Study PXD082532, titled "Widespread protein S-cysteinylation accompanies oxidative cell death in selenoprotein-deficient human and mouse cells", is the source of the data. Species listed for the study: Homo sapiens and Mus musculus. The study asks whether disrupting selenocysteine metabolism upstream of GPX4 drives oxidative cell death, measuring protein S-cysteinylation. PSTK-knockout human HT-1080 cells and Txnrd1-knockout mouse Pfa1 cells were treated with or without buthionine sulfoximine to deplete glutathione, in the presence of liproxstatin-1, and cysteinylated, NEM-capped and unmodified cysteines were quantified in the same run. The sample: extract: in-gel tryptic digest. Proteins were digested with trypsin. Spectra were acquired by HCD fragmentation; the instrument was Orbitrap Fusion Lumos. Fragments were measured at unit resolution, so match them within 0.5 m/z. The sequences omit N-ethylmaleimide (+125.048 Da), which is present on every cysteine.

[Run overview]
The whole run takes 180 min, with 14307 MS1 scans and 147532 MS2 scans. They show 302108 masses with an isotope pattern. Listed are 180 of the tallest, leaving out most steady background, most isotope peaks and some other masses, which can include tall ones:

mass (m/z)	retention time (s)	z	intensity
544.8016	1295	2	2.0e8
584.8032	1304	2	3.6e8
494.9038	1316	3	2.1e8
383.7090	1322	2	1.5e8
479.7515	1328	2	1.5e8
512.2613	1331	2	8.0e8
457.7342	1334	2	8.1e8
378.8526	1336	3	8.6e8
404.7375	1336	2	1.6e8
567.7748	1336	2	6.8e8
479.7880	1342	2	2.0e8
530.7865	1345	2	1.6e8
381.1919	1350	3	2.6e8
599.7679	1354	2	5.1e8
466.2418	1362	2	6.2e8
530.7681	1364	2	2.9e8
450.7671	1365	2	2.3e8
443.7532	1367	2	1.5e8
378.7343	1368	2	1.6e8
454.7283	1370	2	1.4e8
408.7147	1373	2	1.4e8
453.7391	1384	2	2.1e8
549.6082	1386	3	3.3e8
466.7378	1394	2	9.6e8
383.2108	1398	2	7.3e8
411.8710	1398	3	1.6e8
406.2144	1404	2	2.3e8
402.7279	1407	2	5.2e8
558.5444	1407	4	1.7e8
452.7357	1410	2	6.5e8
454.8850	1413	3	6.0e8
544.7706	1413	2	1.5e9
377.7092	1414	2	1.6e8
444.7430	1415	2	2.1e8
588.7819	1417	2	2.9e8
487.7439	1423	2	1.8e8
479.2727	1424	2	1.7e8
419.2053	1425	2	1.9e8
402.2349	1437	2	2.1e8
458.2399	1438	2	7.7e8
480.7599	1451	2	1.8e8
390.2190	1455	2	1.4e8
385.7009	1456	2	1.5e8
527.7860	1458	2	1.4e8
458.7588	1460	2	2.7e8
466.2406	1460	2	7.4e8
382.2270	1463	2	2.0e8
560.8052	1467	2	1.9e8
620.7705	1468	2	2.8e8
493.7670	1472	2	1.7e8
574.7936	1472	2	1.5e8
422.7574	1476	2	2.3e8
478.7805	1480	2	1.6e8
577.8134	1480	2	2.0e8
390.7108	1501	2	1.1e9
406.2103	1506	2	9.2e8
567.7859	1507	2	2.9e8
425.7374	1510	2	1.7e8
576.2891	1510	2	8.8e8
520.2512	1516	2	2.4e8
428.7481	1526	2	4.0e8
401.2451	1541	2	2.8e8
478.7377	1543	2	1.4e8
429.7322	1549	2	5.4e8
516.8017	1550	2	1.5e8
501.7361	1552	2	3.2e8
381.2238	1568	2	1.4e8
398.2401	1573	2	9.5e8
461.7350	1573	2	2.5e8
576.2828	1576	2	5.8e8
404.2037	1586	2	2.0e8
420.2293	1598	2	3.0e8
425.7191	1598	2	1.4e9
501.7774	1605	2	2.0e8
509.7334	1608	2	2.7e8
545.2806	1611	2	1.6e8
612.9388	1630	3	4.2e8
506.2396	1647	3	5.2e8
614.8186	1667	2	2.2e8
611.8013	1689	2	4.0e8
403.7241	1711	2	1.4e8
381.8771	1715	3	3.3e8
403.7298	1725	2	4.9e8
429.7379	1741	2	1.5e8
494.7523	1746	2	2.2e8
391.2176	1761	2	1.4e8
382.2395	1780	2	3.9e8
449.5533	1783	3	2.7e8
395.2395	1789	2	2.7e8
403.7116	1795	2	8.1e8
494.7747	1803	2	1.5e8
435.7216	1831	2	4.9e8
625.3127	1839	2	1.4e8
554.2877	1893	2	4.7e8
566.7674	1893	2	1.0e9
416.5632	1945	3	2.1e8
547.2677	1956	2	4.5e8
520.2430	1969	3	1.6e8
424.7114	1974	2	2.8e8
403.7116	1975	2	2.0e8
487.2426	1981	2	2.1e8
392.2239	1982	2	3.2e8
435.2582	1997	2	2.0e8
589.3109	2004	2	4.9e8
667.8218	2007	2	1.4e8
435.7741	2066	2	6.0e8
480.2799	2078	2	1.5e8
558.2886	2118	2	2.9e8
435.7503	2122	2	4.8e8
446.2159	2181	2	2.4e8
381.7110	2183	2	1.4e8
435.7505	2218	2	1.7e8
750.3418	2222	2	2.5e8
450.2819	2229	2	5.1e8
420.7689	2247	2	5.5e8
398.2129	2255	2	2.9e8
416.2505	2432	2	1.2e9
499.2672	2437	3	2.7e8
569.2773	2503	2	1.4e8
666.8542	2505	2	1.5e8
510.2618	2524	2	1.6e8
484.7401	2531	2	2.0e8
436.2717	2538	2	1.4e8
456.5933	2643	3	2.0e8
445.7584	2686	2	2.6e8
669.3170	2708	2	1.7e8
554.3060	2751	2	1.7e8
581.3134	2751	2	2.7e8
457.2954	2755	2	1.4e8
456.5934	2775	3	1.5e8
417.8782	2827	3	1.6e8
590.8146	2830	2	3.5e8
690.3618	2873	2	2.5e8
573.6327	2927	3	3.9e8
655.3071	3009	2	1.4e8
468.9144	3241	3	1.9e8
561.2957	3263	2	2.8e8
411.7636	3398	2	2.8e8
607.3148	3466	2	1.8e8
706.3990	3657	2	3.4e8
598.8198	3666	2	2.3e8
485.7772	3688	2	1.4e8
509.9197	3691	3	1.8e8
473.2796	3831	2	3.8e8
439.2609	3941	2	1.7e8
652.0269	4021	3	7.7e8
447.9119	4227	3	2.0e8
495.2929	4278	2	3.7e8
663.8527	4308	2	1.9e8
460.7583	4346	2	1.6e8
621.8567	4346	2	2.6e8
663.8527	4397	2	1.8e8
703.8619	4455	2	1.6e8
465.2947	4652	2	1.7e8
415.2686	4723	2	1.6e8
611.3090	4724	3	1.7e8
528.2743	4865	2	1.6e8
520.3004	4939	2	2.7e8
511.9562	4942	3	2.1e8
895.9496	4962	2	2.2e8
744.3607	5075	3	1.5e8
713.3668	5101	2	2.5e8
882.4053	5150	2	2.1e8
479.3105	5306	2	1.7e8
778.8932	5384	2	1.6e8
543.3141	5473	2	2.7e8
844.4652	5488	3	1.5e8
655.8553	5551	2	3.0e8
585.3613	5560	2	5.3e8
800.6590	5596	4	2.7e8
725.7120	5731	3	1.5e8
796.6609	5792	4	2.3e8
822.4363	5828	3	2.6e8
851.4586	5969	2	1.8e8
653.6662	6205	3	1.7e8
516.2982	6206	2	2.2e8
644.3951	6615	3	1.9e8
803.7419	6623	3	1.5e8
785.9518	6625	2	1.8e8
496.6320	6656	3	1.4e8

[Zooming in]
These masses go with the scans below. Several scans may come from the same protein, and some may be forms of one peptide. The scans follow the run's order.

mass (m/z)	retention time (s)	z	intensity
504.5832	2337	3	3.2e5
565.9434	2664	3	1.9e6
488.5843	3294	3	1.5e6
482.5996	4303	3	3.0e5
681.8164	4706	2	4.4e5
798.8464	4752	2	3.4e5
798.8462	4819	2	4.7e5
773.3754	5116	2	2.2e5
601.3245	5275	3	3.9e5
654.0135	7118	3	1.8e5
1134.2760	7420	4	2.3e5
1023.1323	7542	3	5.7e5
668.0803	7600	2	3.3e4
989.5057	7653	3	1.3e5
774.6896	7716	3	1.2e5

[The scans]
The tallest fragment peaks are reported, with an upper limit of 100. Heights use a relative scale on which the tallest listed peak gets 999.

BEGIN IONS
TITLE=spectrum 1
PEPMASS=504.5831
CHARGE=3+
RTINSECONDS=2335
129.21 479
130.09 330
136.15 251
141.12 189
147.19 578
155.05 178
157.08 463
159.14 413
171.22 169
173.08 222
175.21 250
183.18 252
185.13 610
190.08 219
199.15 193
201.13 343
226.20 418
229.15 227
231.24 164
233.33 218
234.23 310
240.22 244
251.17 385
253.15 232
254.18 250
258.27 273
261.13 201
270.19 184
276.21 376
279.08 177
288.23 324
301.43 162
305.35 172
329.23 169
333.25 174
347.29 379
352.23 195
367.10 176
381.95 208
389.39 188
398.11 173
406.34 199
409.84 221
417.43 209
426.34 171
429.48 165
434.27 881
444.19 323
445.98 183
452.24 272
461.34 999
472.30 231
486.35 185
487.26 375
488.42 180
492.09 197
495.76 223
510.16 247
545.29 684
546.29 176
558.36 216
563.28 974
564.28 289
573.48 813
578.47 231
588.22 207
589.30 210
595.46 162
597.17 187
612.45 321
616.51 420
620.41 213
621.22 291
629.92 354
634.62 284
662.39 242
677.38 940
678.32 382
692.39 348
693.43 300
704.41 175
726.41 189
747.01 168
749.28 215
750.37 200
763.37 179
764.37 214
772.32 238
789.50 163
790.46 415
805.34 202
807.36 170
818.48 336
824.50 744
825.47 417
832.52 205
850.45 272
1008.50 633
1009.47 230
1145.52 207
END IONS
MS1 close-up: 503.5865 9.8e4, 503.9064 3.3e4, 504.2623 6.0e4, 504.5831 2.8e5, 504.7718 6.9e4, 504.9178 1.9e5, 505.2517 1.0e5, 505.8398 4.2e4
Top candidate: [Delta:H(2)C(2)]-NIIHGSDSVESAEK (85%)
Peak annotations:
y1 +K 147.19
y2 +E 276.21
y3 +A 347.29
y4 +S 434.27
y5 +E 563.28
y6 +V 662.39
y10 1008.50
y11 +H 1145.52
y11^2 573.48
y12^2 +I 629.92
b1 +[Delta:H(2)C(2)]-N 141.12
b2 +I 254.18
b7 763.37
b8 +S 850.45
y1-H2O 129.21
y3-H2O 329.23
b4-H2O 486.35
a2 226.20
a6 620.41
y5 iso1 564.28
y10 iso1 1009.47

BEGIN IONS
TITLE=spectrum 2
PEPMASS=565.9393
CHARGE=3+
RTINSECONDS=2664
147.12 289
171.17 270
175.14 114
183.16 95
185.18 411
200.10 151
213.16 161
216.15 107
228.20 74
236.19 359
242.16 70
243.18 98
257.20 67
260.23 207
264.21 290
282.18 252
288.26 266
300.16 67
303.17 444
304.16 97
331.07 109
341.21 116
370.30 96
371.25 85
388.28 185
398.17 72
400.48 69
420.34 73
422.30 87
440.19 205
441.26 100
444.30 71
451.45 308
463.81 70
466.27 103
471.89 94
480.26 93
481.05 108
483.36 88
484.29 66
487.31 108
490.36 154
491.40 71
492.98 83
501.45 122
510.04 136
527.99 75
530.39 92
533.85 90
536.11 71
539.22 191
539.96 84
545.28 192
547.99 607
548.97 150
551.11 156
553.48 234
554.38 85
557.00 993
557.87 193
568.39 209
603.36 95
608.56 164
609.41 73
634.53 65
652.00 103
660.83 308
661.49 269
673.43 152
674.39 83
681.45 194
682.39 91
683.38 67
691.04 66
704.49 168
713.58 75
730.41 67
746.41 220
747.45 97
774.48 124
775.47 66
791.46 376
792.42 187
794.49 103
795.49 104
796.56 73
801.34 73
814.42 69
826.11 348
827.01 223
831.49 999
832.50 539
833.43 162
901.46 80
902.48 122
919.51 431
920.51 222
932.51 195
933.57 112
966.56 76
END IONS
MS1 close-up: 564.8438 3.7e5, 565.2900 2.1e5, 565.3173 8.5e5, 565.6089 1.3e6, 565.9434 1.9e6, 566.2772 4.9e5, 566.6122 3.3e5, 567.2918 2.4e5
Top candidate: CFSQSSHLIQHQR (99%)
Peak annotations:
y1 +R 175.14
y2 +Q 303.17
y3 +H 440.19
y4 +Q 568.39
y5 +I 681.45
y6 +L 794.49
y7^2 +H 466.27
y8^2 +S 510.04
y9^2 +S 553.48
y11^2 +SQ 660.83
b7 902.48
b7^2 451.45
y5 iso1 682.39

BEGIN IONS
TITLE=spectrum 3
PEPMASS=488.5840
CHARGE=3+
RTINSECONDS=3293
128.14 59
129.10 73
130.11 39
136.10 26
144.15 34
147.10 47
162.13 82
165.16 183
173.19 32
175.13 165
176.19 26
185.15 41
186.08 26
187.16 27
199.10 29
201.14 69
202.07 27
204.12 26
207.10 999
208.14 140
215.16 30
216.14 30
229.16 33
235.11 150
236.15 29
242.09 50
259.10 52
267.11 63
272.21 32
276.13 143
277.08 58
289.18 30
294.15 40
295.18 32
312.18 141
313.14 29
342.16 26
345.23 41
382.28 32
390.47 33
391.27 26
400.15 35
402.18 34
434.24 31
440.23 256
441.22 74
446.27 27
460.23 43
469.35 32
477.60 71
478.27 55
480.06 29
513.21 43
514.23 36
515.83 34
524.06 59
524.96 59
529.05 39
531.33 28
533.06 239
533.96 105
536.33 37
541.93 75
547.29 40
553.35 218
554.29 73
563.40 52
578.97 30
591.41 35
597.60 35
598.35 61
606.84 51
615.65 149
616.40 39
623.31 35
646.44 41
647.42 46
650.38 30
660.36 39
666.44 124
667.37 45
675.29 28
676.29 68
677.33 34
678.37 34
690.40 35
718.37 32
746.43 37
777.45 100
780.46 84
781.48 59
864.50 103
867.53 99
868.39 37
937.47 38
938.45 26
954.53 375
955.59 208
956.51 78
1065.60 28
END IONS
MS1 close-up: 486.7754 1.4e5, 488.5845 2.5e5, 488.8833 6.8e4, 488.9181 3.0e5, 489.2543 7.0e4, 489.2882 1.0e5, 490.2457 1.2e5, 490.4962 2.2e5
Top candidate: SFFQSSNLIQHR (99%)
Peak annotations:
y1 +R 175.13
y2 +H 312.18
y3 +Q 440.23
y4 +I 553.35
y5 +L 666.44
y6 +N 780.46
y7 +S 867.53
y7^2 434.24
y8 +S 954.53
y10^2 +FQ 615.65
b2 +SF 235.11
y4-NH3 536.33
a2 207.10
y3 iso1 441.22
y4 iso1 554.29
y5 iso1 667.37
y7 iso1 868.39
y8 iso1 955.59

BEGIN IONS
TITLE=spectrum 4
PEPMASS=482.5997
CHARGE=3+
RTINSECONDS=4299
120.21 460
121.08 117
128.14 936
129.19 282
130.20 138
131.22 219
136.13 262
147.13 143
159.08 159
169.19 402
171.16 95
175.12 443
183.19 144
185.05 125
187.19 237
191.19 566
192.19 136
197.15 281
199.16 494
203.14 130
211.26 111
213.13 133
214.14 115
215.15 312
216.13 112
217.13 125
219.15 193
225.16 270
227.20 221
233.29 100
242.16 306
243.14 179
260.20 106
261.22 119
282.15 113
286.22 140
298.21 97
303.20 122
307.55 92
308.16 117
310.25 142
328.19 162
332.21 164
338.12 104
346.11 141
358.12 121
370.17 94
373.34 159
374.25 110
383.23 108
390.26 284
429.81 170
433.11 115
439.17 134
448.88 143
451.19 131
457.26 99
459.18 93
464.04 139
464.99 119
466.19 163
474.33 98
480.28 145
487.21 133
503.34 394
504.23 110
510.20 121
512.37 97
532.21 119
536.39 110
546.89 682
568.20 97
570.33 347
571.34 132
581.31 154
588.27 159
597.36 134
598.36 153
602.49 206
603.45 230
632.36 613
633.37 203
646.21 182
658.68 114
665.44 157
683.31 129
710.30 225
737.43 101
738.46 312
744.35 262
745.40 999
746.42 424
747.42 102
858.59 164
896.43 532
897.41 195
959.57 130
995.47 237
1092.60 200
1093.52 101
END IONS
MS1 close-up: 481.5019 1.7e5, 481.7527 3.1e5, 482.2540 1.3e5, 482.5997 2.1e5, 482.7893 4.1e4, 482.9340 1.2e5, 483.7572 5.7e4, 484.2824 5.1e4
Top candidate: [Acetyl]-LSDETLLEISKR (85%)
Peak annotations:
y1 +R 175.12
y2 +K 303.20
y3 +S 390.26
y4 +I 503.34
y5 +E 632.36
y6 +L 745.40
y6^2 373.34
y7 +L 858.59
y7^2 429.81
y8 +T 959.57
y8^2 480.28
y10^2 +DE 602.49
b3 +[Acetyl]-LSD 358.12
b4 +E 487.21
b5 +T 588.27
y2-NH3 286.22
b2-H2O 225.16
b6-H2O 683.31
a1 128.14
a2 215.15
y4 iso1 504.23
y5 iso1 633.37
y6 iso1 746.42

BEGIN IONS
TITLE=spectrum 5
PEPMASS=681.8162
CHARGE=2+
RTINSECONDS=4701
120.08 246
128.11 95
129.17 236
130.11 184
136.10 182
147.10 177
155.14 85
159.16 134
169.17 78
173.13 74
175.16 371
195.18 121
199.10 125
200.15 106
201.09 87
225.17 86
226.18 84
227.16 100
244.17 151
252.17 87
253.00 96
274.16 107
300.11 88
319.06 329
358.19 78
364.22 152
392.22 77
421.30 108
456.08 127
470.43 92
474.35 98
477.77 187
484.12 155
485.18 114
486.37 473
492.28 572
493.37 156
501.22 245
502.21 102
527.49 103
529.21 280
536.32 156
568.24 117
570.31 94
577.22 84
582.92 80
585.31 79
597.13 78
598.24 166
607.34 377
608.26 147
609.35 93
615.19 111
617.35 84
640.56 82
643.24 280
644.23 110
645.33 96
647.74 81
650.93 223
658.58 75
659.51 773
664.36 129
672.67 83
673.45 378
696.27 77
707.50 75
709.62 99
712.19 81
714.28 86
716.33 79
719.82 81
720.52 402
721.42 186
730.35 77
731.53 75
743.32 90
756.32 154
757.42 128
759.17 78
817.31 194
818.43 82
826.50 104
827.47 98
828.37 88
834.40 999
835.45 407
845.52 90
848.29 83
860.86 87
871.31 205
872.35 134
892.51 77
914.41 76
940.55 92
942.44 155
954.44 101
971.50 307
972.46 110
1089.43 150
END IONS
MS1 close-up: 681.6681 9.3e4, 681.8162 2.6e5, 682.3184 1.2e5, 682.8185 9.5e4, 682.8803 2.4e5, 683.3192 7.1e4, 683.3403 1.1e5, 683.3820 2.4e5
Top candidate: CYHNLDAFVR (99%)
Peak annotations:
y1 +R 175.16
y2 +V 274.16
y3 +F 421.30
y4 +A 492.28
y5 +D 607.34
y6 +L 720.52
y7 +N 834.40
y8 +H 971.50
y8^2 486.37
b2 +CY 392.22
b3 +H 529.21
b4 +N 643.24
b5 +L 756.32
b6 +D 871.31
b7 +A 942.44
b8 +F 1089.43
y8-NH3 954.44
a2 364.22
a3 501.22
a4 615.19
a7 914.41
Imm-F 120.08
Imm-Y 136.10
y4 iso1 493.37
y5 iso1 608.26
b4 iso1 644.23
y6 iso1 721.42
y7 iso1 835.45
b6 iso1 872.35
y8 iso1 972.46

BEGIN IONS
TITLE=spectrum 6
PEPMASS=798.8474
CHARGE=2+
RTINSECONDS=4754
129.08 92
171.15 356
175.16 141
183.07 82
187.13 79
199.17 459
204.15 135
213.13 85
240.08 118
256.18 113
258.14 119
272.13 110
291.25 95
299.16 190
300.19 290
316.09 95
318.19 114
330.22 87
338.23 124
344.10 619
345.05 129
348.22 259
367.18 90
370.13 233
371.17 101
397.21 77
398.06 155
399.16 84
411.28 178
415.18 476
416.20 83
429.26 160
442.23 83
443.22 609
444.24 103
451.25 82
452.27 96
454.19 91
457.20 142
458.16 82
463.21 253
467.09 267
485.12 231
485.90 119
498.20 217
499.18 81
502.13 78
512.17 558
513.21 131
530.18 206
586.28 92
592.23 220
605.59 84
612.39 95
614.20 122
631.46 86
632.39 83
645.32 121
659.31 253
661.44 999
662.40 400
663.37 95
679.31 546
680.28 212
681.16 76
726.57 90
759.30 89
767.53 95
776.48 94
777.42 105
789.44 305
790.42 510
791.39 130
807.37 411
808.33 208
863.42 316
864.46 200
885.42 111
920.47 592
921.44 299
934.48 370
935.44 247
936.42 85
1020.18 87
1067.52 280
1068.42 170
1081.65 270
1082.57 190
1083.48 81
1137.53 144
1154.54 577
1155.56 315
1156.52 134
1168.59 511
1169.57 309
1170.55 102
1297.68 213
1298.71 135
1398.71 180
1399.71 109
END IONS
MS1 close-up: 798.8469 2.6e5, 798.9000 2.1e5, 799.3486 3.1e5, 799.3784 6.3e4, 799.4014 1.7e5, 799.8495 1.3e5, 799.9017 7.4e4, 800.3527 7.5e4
Top candidate: CDVSFLQSEDGSGK (99%)
Peak annotations:
y2 +GK 204.15
y3 +S 291.25
y4 +G 348.22
y5 +D 463.21
y6 +E 592.23
y7 +S 679.31
y8 +Q 807.37
y9 +L 920.47
y10 +F 1067.52
y11 +S 1154.54
b2 +CD 344.10
b3 +V 443.22
b4 +S 530.18
y1-H2O 129.08
y2-NH3 187.13
y4-H2O 330.22
y11-NH3 1137.53
b4-H2O 512.17
b5-H2O 659.31
a2 316.09
a3 415.18
a4 502.13
b3 iso1 444.24
b4-H2O iso1 513.21
y7 iso1 680.28
y8 iso1 808.33
y9 iso1 921.44
y10 iso1 1068.42
y11 iso1 1155.56

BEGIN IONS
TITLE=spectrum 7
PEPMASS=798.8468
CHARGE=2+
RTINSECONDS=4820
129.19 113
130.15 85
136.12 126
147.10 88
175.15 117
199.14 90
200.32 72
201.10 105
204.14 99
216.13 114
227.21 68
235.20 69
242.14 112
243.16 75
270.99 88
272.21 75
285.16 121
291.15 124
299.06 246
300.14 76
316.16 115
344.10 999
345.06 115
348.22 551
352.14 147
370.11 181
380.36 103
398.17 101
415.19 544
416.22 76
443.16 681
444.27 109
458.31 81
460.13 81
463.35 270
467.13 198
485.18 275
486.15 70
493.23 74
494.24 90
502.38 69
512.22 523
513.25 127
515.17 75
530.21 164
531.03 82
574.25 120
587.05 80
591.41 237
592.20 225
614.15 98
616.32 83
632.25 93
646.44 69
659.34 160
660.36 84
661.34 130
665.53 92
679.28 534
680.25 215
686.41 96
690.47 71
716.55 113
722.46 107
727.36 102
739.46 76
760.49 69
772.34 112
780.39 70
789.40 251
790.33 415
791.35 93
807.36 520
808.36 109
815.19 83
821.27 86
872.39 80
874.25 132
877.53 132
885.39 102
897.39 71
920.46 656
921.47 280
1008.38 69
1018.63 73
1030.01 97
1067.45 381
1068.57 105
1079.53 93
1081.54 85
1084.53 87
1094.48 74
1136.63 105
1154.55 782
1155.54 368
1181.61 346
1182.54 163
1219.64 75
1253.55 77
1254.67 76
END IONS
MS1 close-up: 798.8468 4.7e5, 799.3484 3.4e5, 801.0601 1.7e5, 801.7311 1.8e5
The same precursor as scan 6. The peaks in common include that scan's y3, y4, y5, y7, y8, y9, y10 and y11.
Top candidate: CDVSFLQSEDGSGK (99%)
Peak annotations:
y1 +K 147.10
y2 +G 204.14
y3 +S 291.15
y4 +G 348.22
y5 +D 463.35
y7 +SE 679.28
y8 +Q 807.36
y9 +L 920.46
y10 +F 1067.45
y11 +S 1154.55
y12 +V 1253.55
b2 +CD 344.10
b3 +V 443.16
b4 +S 530.21
y1-H2O 129.19
y6-H2O 574.25
y7-H2O 661.34
b4-H2O 512.22
b5-H2O 659.34
b6-H2O 772.34
a1 201.10
a2 316.16
a3 415.19
b3 iso1 444.27
b4-H2O iso1 513.25
b5-H2O iso1 660.36
y7 iso1 680.25
y8 iso1 808.36
y9 iso1 921.47
y10 iso1 1068.57
y11 iso1 1155.54
y12 iso1 1254.67

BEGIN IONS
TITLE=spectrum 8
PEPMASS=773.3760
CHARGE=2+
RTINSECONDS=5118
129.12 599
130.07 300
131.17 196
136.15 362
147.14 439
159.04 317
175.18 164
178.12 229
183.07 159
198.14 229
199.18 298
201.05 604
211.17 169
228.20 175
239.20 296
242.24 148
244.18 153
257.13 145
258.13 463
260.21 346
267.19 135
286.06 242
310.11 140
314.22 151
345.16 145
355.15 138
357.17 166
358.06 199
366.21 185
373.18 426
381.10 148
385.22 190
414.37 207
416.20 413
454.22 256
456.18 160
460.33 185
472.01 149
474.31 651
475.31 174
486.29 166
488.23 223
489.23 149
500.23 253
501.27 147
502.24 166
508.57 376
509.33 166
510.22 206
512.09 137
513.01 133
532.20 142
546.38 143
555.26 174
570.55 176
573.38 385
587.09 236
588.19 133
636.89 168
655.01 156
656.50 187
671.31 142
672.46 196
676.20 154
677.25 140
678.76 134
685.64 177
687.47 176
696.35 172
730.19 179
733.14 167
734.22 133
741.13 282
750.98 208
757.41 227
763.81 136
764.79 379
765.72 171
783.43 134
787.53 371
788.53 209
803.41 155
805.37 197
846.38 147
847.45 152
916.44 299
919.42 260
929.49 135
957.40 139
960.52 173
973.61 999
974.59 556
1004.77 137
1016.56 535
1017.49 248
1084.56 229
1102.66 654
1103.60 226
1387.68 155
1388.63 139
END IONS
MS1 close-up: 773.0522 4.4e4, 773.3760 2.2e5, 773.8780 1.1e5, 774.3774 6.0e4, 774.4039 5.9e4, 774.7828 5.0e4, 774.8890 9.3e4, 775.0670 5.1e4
Top candidate: ASGCEGEDVVTLLK (99%)
Peak annotations:
y1 +K 147.14
y2 +L 260.21
y3 +L 373.18
y4 +T 474.31
y5 +V 573.38
y6 +V 672.46
y7 +D 787.53
y8 +E 916.44
y9 +G 973.61
y10 +E 1102.66
y12 +GC 1387.68
b2 +AS 159.04
y1-H2O 129.12
y2-H2O 242.24
y10-H2O 1084.56
b3-H2O 198.14
b5-H2O 555.26
a4 416.20
precursor-H2O^2 764.79
y4 iso1 475.31
y7 iso1 788.53
y9 iso1 974.59
y10 iso1 1103.60
y12 iso1 1388.63

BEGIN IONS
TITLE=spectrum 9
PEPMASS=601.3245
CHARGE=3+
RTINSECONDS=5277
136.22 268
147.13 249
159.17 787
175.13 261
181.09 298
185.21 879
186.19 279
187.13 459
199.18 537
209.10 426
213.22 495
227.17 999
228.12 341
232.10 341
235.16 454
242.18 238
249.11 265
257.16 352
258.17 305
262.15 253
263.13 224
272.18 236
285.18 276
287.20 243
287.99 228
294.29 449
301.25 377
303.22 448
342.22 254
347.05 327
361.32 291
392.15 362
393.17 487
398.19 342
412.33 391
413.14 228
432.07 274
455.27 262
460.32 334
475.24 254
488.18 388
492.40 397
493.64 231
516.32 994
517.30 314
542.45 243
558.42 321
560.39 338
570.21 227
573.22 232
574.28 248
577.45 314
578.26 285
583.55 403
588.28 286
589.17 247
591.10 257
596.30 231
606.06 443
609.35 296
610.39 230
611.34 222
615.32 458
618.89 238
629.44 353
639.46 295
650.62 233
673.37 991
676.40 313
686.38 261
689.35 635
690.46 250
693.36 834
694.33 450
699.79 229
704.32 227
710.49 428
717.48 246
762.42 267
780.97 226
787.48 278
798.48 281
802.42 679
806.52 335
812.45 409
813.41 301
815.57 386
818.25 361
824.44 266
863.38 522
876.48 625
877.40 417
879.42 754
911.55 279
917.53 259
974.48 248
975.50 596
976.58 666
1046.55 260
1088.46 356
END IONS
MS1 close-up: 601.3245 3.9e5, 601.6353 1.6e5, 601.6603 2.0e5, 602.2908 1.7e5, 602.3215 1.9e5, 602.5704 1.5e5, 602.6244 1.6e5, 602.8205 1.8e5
Top candidate: IVQALNANVWSNVVM[Oxidation]K (99%)
Peak annotations:
y1 +K 147.13
y2 +M[Oxidation] 294.29
y3 +V 393.17
y4 +V 492.40
y6 +SN 693.36
y7 +W 879.42
b2 +IV 213.22
b4 +QA 412.33
b7 +LNA 710.49
b8 +N 824.44
y4-NH3 475.24
y5-H2O 588.28
a2 185.21
b6 or y11^2 639.46
Imm-W 159.17
y6 iso1 694.33

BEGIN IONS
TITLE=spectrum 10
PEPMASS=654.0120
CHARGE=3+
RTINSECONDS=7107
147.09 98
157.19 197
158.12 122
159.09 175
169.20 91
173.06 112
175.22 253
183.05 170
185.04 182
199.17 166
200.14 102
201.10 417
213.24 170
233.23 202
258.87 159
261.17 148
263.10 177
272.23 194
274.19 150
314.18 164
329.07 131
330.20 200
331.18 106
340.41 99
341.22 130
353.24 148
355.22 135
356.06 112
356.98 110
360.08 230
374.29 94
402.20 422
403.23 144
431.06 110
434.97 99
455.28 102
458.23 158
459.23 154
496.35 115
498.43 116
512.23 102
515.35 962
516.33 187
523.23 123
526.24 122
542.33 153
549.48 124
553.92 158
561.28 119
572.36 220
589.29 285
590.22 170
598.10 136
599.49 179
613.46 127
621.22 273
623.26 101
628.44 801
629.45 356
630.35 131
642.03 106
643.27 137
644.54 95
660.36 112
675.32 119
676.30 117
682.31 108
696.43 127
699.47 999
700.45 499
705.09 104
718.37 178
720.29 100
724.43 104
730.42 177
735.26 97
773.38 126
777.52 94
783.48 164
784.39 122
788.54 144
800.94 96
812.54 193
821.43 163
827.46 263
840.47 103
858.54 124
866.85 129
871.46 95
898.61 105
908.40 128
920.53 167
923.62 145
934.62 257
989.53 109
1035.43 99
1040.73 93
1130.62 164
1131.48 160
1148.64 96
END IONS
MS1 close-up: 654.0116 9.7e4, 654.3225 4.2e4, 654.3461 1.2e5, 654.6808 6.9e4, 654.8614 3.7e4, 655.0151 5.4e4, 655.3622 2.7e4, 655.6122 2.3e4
Top candidate: FLSQIESDCLALLQVR (99%)
Peak annotations:
y1 +R 175.22
y2 +V 274.19
y3 +Q 402.20
y4 +L 515.35
y5 +L 628.44
y6 +A 699.47
y7 +L 812.54
b2 +FL 261.17
b5 +SQI 589.29
b6 +E 718.37
b8 +SD 920.53
b3-H2O 330.20
b4-H2O 458.23
b5-NH3 572.36
y3 iso1 403.23
y4 iso1 516.33
y5 iso1 629.45
y6 iso1 700.45

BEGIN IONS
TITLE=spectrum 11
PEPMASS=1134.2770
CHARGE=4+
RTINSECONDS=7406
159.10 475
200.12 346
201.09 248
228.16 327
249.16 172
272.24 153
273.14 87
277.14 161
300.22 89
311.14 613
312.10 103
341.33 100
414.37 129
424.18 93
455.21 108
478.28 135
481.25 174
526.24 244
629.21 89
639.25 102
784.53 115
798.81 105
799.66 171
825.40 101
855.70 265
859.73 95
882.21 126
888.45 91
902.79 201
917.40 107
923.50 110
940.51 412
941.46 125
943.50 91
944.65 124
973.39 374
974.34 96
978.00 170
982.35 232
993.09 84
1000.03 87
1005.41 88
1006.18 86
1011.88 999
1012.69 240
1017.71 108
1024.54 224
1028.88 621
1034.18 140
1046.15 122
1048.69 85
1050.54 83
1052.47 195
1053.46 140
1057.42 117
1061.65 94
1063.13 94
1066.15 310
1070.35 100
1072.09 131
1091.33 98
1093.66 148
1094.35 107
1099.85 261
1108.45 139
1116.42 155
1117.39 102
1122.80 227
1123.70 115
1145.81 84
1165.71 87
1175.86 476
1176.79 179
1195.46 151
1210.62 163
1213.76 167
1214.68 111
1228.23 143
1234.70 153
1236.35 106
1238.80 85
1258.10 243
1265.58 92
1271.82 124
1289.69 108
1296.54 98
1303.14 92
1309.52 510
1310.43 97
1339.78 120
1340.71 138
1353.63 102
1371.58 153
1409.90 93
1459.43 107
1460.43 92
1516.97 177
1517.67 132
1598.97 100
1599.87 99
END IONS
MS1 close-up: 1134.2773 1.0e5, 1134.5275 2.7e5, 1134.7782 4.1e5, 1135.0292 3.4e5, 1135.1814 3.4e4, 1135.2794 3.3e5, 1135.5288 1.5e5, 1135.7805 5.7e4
Top candidate: NIIHGSDSVESAEKEIGLWFHPEELVDYTSCAQNWIYE (99%)
Peak annotations:
y2 +YE 311.14
y3 +I 424.18
b2 +NI 228.16
b3 +I 341.33
b4 +H 478.28
b10 1052.47
b12 +SA 1210.62
b16^2 855.70
b21^2 1175.86
b25^2 1409.90
b26^2 +V 1459.43
b26^3 973.39
b27^2 +D 1516.97
b27^3 1011.88
a2 200.12
y7 or b9 923.50
b18^2 or b25^3 940.51
b19-H2O^2 or a10 1024.54
y25^3 or b28^3 1066.15
b13 or y10 1339.78
Imm-W 159.10
b10 iso1 1053.46

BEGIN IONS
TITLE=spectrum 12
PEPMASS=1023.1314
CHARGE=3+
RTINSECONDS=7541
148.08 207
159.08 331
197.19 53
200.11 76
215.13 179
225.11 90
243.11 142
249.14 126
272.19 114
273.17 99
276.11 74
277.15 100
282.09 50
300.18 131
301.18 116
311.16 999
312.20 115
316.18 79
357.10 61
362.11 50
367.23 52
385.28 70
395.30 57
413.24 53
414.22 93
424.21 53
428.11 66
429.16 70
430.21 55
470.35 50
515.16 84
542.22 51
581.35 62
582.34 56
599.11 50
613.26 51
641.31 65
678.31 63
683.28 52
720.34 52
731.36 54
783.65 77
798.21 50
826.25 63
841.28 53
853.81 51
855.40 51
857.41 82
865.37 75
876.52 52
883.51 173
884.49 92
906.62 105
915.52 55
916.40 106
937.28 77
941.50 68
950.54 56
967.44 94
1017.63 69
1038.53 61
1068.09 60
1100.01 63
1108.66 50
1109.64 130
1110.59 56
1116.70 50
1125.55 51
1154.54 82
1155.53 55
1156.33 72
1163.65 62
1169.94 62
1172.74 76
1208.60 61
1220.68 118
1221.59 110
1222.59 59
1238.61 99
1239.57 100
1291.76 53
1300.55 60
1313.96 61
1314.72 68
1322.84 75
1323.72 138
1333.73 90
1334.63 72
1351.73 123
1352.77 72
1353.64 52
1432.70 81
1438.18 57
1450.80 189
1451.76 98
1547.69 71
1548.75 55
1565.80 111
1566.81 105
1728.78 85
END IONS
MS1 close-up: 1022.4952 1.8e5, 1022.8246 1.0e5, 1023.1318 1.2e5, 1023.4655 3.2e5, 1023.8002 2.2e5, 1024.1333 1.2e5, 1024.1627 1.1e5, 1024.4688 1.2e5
Compared with scan 11, the neutral mass is about 1466.71 Da lighter. Shared peaks include that scan's y2 and y3. Shifted by that mass, divided by the ion's charge: scan 11's b27^2 to 783.65 (b13^2 here).
Top candidate: EIGLWFHPEELVDYTSCAQNWIYE (98%)
Peak annotations:
y1 +E 148.08
y2 +Y 311.16
y3 +I 424.21
b2 +EI 243.11
b3 +G 300.18
b4 +L 413.24
b7 +WFH 883.51
b9 +PE 1109.64
b11 +EL 1351.73
b12 +V 1450.80
b13 +D 1565.80
b13^2 783.65
b14 +Y 1728.78
b15^2 +T 915.52
b18^2 +SCA 1108.66
b19^2 +Q 1172.74
b21^2 +NW 1322.84
b2-H2O 225.11
b3-H2O 282.09
b4-H2O 395.30
b5-H2O 581.35
b11-H2O 1333.73
b12-H2O 1432.70
a2 215.13
a3 272.19
a4 385.28
a11 1323.72
b15-H2O^2 or y14-H2O^2 906.62
b20-H2O^2 or b10-H2O 1220.68
b10 or y9 1238.61
Imm-W 159.08
b7 iso1 884.49
b9 iso1 1110.59
b11-H2O iso1 1334.63
b11 iso1 1352.77
b12 iso1 1451.76
b13 iso1 1566.81

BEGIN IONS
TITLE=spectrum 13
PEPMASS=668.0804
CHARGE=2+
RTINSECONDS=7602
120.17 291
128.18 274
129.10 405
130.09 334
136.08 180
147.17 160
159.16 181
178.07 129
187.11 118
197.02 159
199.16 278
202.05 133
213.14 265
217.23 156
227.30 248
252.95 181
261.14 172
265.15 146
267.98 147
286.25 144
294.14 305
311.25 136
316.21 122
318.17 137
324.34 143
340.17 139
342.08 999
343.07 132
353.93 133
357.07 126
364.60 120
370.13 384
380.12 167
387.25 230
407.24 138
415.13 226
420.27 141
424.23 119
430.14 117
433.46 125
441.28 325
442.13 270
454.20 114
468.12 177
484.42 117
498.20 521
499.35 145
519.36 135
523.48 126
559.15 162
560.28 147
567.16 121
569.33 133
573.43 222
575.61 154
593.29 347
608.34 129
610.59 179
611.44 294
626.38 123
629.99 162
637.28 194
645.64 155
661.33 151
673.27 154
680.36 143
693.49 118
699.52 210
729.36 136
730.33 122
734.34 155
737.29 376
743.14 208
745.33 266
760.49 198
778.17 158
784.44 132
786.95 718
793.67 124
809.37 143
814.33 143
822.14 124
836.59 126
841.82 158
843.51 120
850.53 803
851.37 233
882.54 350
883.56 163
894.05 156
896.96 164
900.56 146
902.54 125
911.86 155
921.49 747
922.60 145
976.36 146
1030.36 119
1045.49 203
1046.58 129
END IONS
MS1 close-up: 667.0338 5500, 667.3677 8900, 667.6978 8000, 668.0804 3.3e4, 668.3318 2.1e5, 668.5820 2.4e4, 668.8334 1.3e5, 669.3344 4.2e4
Top candidate: unassigned

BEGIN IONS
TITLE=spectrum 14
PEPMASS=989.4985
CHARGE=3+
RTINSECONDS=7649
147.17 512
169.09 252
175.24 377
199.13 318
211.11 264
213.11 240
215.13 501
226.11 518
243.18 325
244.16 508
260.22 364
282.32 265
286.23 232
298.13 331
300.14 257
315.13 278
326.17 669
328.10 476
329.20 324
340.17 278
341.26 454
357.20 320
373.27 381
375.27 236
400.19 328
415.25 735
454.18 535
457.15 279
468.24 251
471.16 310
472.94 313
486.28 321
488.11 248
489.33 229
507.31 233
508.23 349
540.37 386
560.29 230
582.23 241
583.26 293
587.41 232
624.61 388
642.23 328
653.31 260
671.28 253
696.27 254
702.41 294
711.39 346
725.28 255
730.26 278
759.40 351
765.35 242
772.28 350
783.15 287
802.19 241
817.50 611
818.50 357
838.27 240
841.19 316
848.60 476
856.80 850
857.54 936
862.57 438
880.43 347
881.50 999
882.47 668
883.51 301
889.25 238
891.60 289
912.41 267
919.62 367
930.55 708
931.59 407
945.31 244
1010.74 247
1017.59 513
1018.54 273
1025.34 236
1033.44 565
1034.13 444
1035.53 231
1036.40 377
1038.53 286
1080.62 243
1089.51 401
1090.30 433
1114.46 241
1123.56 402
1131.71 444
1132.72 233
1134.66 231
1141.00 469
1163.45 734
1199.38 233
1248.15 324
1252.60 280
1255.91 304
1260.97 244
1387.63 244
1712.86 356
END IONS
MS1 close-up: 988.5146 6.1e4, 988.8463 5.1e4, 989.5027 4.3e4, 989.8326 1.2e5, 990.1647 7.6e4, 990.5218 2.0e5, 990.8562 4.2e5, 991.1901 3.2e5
Top candidate: GVSLPLGFTFSFPCQQN[Deamidated]SLDESILLK (40%); or GVSLPLGFTFSFPCQQ[Deamidated]NSLDESILLK (25%); or GVSLPLGFTFSFPCQQNSLDESILLK selected as M+1 (10%); or GVSLPLGFTFSFPCQ[Deamidated]QNSLDESILLK (10%)
A deamidated peptide is hard to tell from a heavier isotope of the unmodified one.
Peak annotations (best match):
y1 +K 147.17
y2 +L 260.22
y3 +L 373.27
y4 +I 486.28
y6 +ES 702.41
y7 +D 817.50
y8 +L 930.55
y9 +S 1017.59
y14^2 857.54
b3 +GVS 244.16
b4 +L 357.20
b5 +P 454.18
b3-H2O 226.11
y7 iso1 818.50
y8 iso1 931.59
y9 iso1 1018.54

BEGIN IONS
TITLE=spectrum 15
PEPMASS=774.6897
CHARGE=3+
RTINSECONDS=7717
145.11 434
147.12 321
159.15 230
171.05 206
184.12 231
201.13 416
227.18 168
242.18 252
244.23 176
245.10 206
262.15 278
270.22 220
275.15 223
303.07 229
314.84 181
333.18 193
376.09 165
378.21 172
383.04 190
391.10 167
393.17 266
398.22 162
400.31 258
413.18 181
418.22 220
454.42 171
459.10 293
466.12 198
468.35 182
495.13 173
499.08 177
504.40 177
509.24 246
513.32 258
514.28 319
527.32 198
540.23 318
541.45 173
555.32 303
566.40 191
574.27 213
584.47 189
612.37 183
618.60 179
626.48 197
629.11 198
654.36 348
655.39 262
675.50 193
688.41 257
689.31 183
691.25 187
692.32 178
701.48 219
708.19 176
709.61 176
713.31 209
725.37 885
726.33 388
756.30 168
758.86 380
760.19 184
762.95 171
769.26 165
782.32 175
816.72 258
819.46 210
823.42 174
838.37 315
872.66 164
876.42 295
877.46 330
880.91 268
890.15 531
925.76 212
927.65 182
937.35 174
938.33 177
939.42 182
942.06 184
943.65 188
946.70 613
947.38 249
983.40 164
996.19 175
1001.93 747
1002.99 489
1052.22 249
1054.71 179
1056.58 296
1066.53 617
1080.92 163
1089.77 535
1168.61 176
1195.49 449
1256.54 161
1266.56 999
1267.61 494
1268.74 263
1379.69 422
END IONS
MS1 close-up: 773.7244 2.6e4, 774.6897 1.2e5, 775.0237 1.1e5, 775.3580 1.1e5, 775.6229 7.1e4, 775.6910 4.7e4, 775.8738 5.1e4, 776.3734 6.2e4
Top candidate: GSGTQLFDHIAECLANFMDK (99%)
Peak annotations:
y1 +K 147.12
y2 +D 262.15
y3 +M 393.17
y4 +F 540.23
y5 +N 654.36
y6 +A 725.37
y7 +L 838.37
y8 +C 1066.53
y9 +E 1195.49
y10 +A 1266.56
y11 +I 1379.69
y12^2 +H 758.86
y13^2 +D 816.72
y14^2 +F 890.15
y15^2 +L 946.70
y18^2 +GTQ 1089.77
b2 +GS 145.11
b4 +GT 303.07
b10 1056.58
b12 +AE 1256.54
b12^2 629.11
b3-H2O 184.12
b5-H2O 413.18
b6-NH3 527.32
b11-H2O^2 555.32
a4 275.15
y6 iso1 726.33
y10 iso1 1267.61

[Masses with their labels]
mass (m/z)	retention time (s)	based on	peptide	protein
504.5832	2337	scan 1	[Delta:H(2)C(2)]-NIIHGSDSVESAEK	NME1 (or a close relative)
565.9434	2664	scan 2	CFSQSSHLIQHQR	ZNF22
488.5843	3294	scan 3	SFFQSSNLIQHR	ZNF22
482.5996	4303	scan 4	[Acetyl]-LSDETLLEISKR	HK2
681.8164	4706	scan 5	CYHNLDAFVR	CNOT1
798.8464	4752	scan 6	CDVSFLQSEDGSGK	HK2
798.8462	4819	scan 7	CDVSFLQSEDGSGK	HK2
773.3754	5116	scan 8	ASGCEGEDVVTLLK	HK2
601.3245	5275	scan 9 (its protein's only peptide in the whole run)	IVQALNANVWSNVVM[Oxidation]K	AAGAB (rests on one peptide)
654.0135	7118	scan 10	FLSQIESDCLALLQVR	HK2
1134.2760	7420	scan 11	NIIHGSDSVESAEKEIGLWFHPEELVDYTSCAQNWIYE	NME1
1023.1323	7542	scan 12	EIGLWFHPEELVDYTSCAQNWIYE	NME1
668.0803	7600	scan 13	unlabelled	-
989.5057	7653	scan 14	GVSLPLGFTFSFPCQQN[Deamidated]SLDESILLK (uncertain)	HK2
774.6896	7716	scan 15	GSGTQLFDHIAECLANFMDK	HK2

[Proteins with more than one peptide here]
- Scans 1, 11 and 12: 3 peptides of Nucleoside diphosphate kinase A (NME1, P15531, Homo sapiens). These scans cover residues 115-152 of its 152 residues. 1 of the peptides could also come from a close relative.
- Scans 2 and 3: 2 peptides of Zinc finger protein 22 (ZNF22, P17026, Homo sapiens). These scans cover residues 91-102 and 147-159 of its 224 residues.
- Scans 4, 6, 7, 8, 10, 14 and 15: 6 peptides of Hexokinase-2 (HK2, P52789, Homo sapiens). These scans cover residues 31-42, 121-140, 593-618, 625-638, 786-801 and 886-899 of its 917 residues.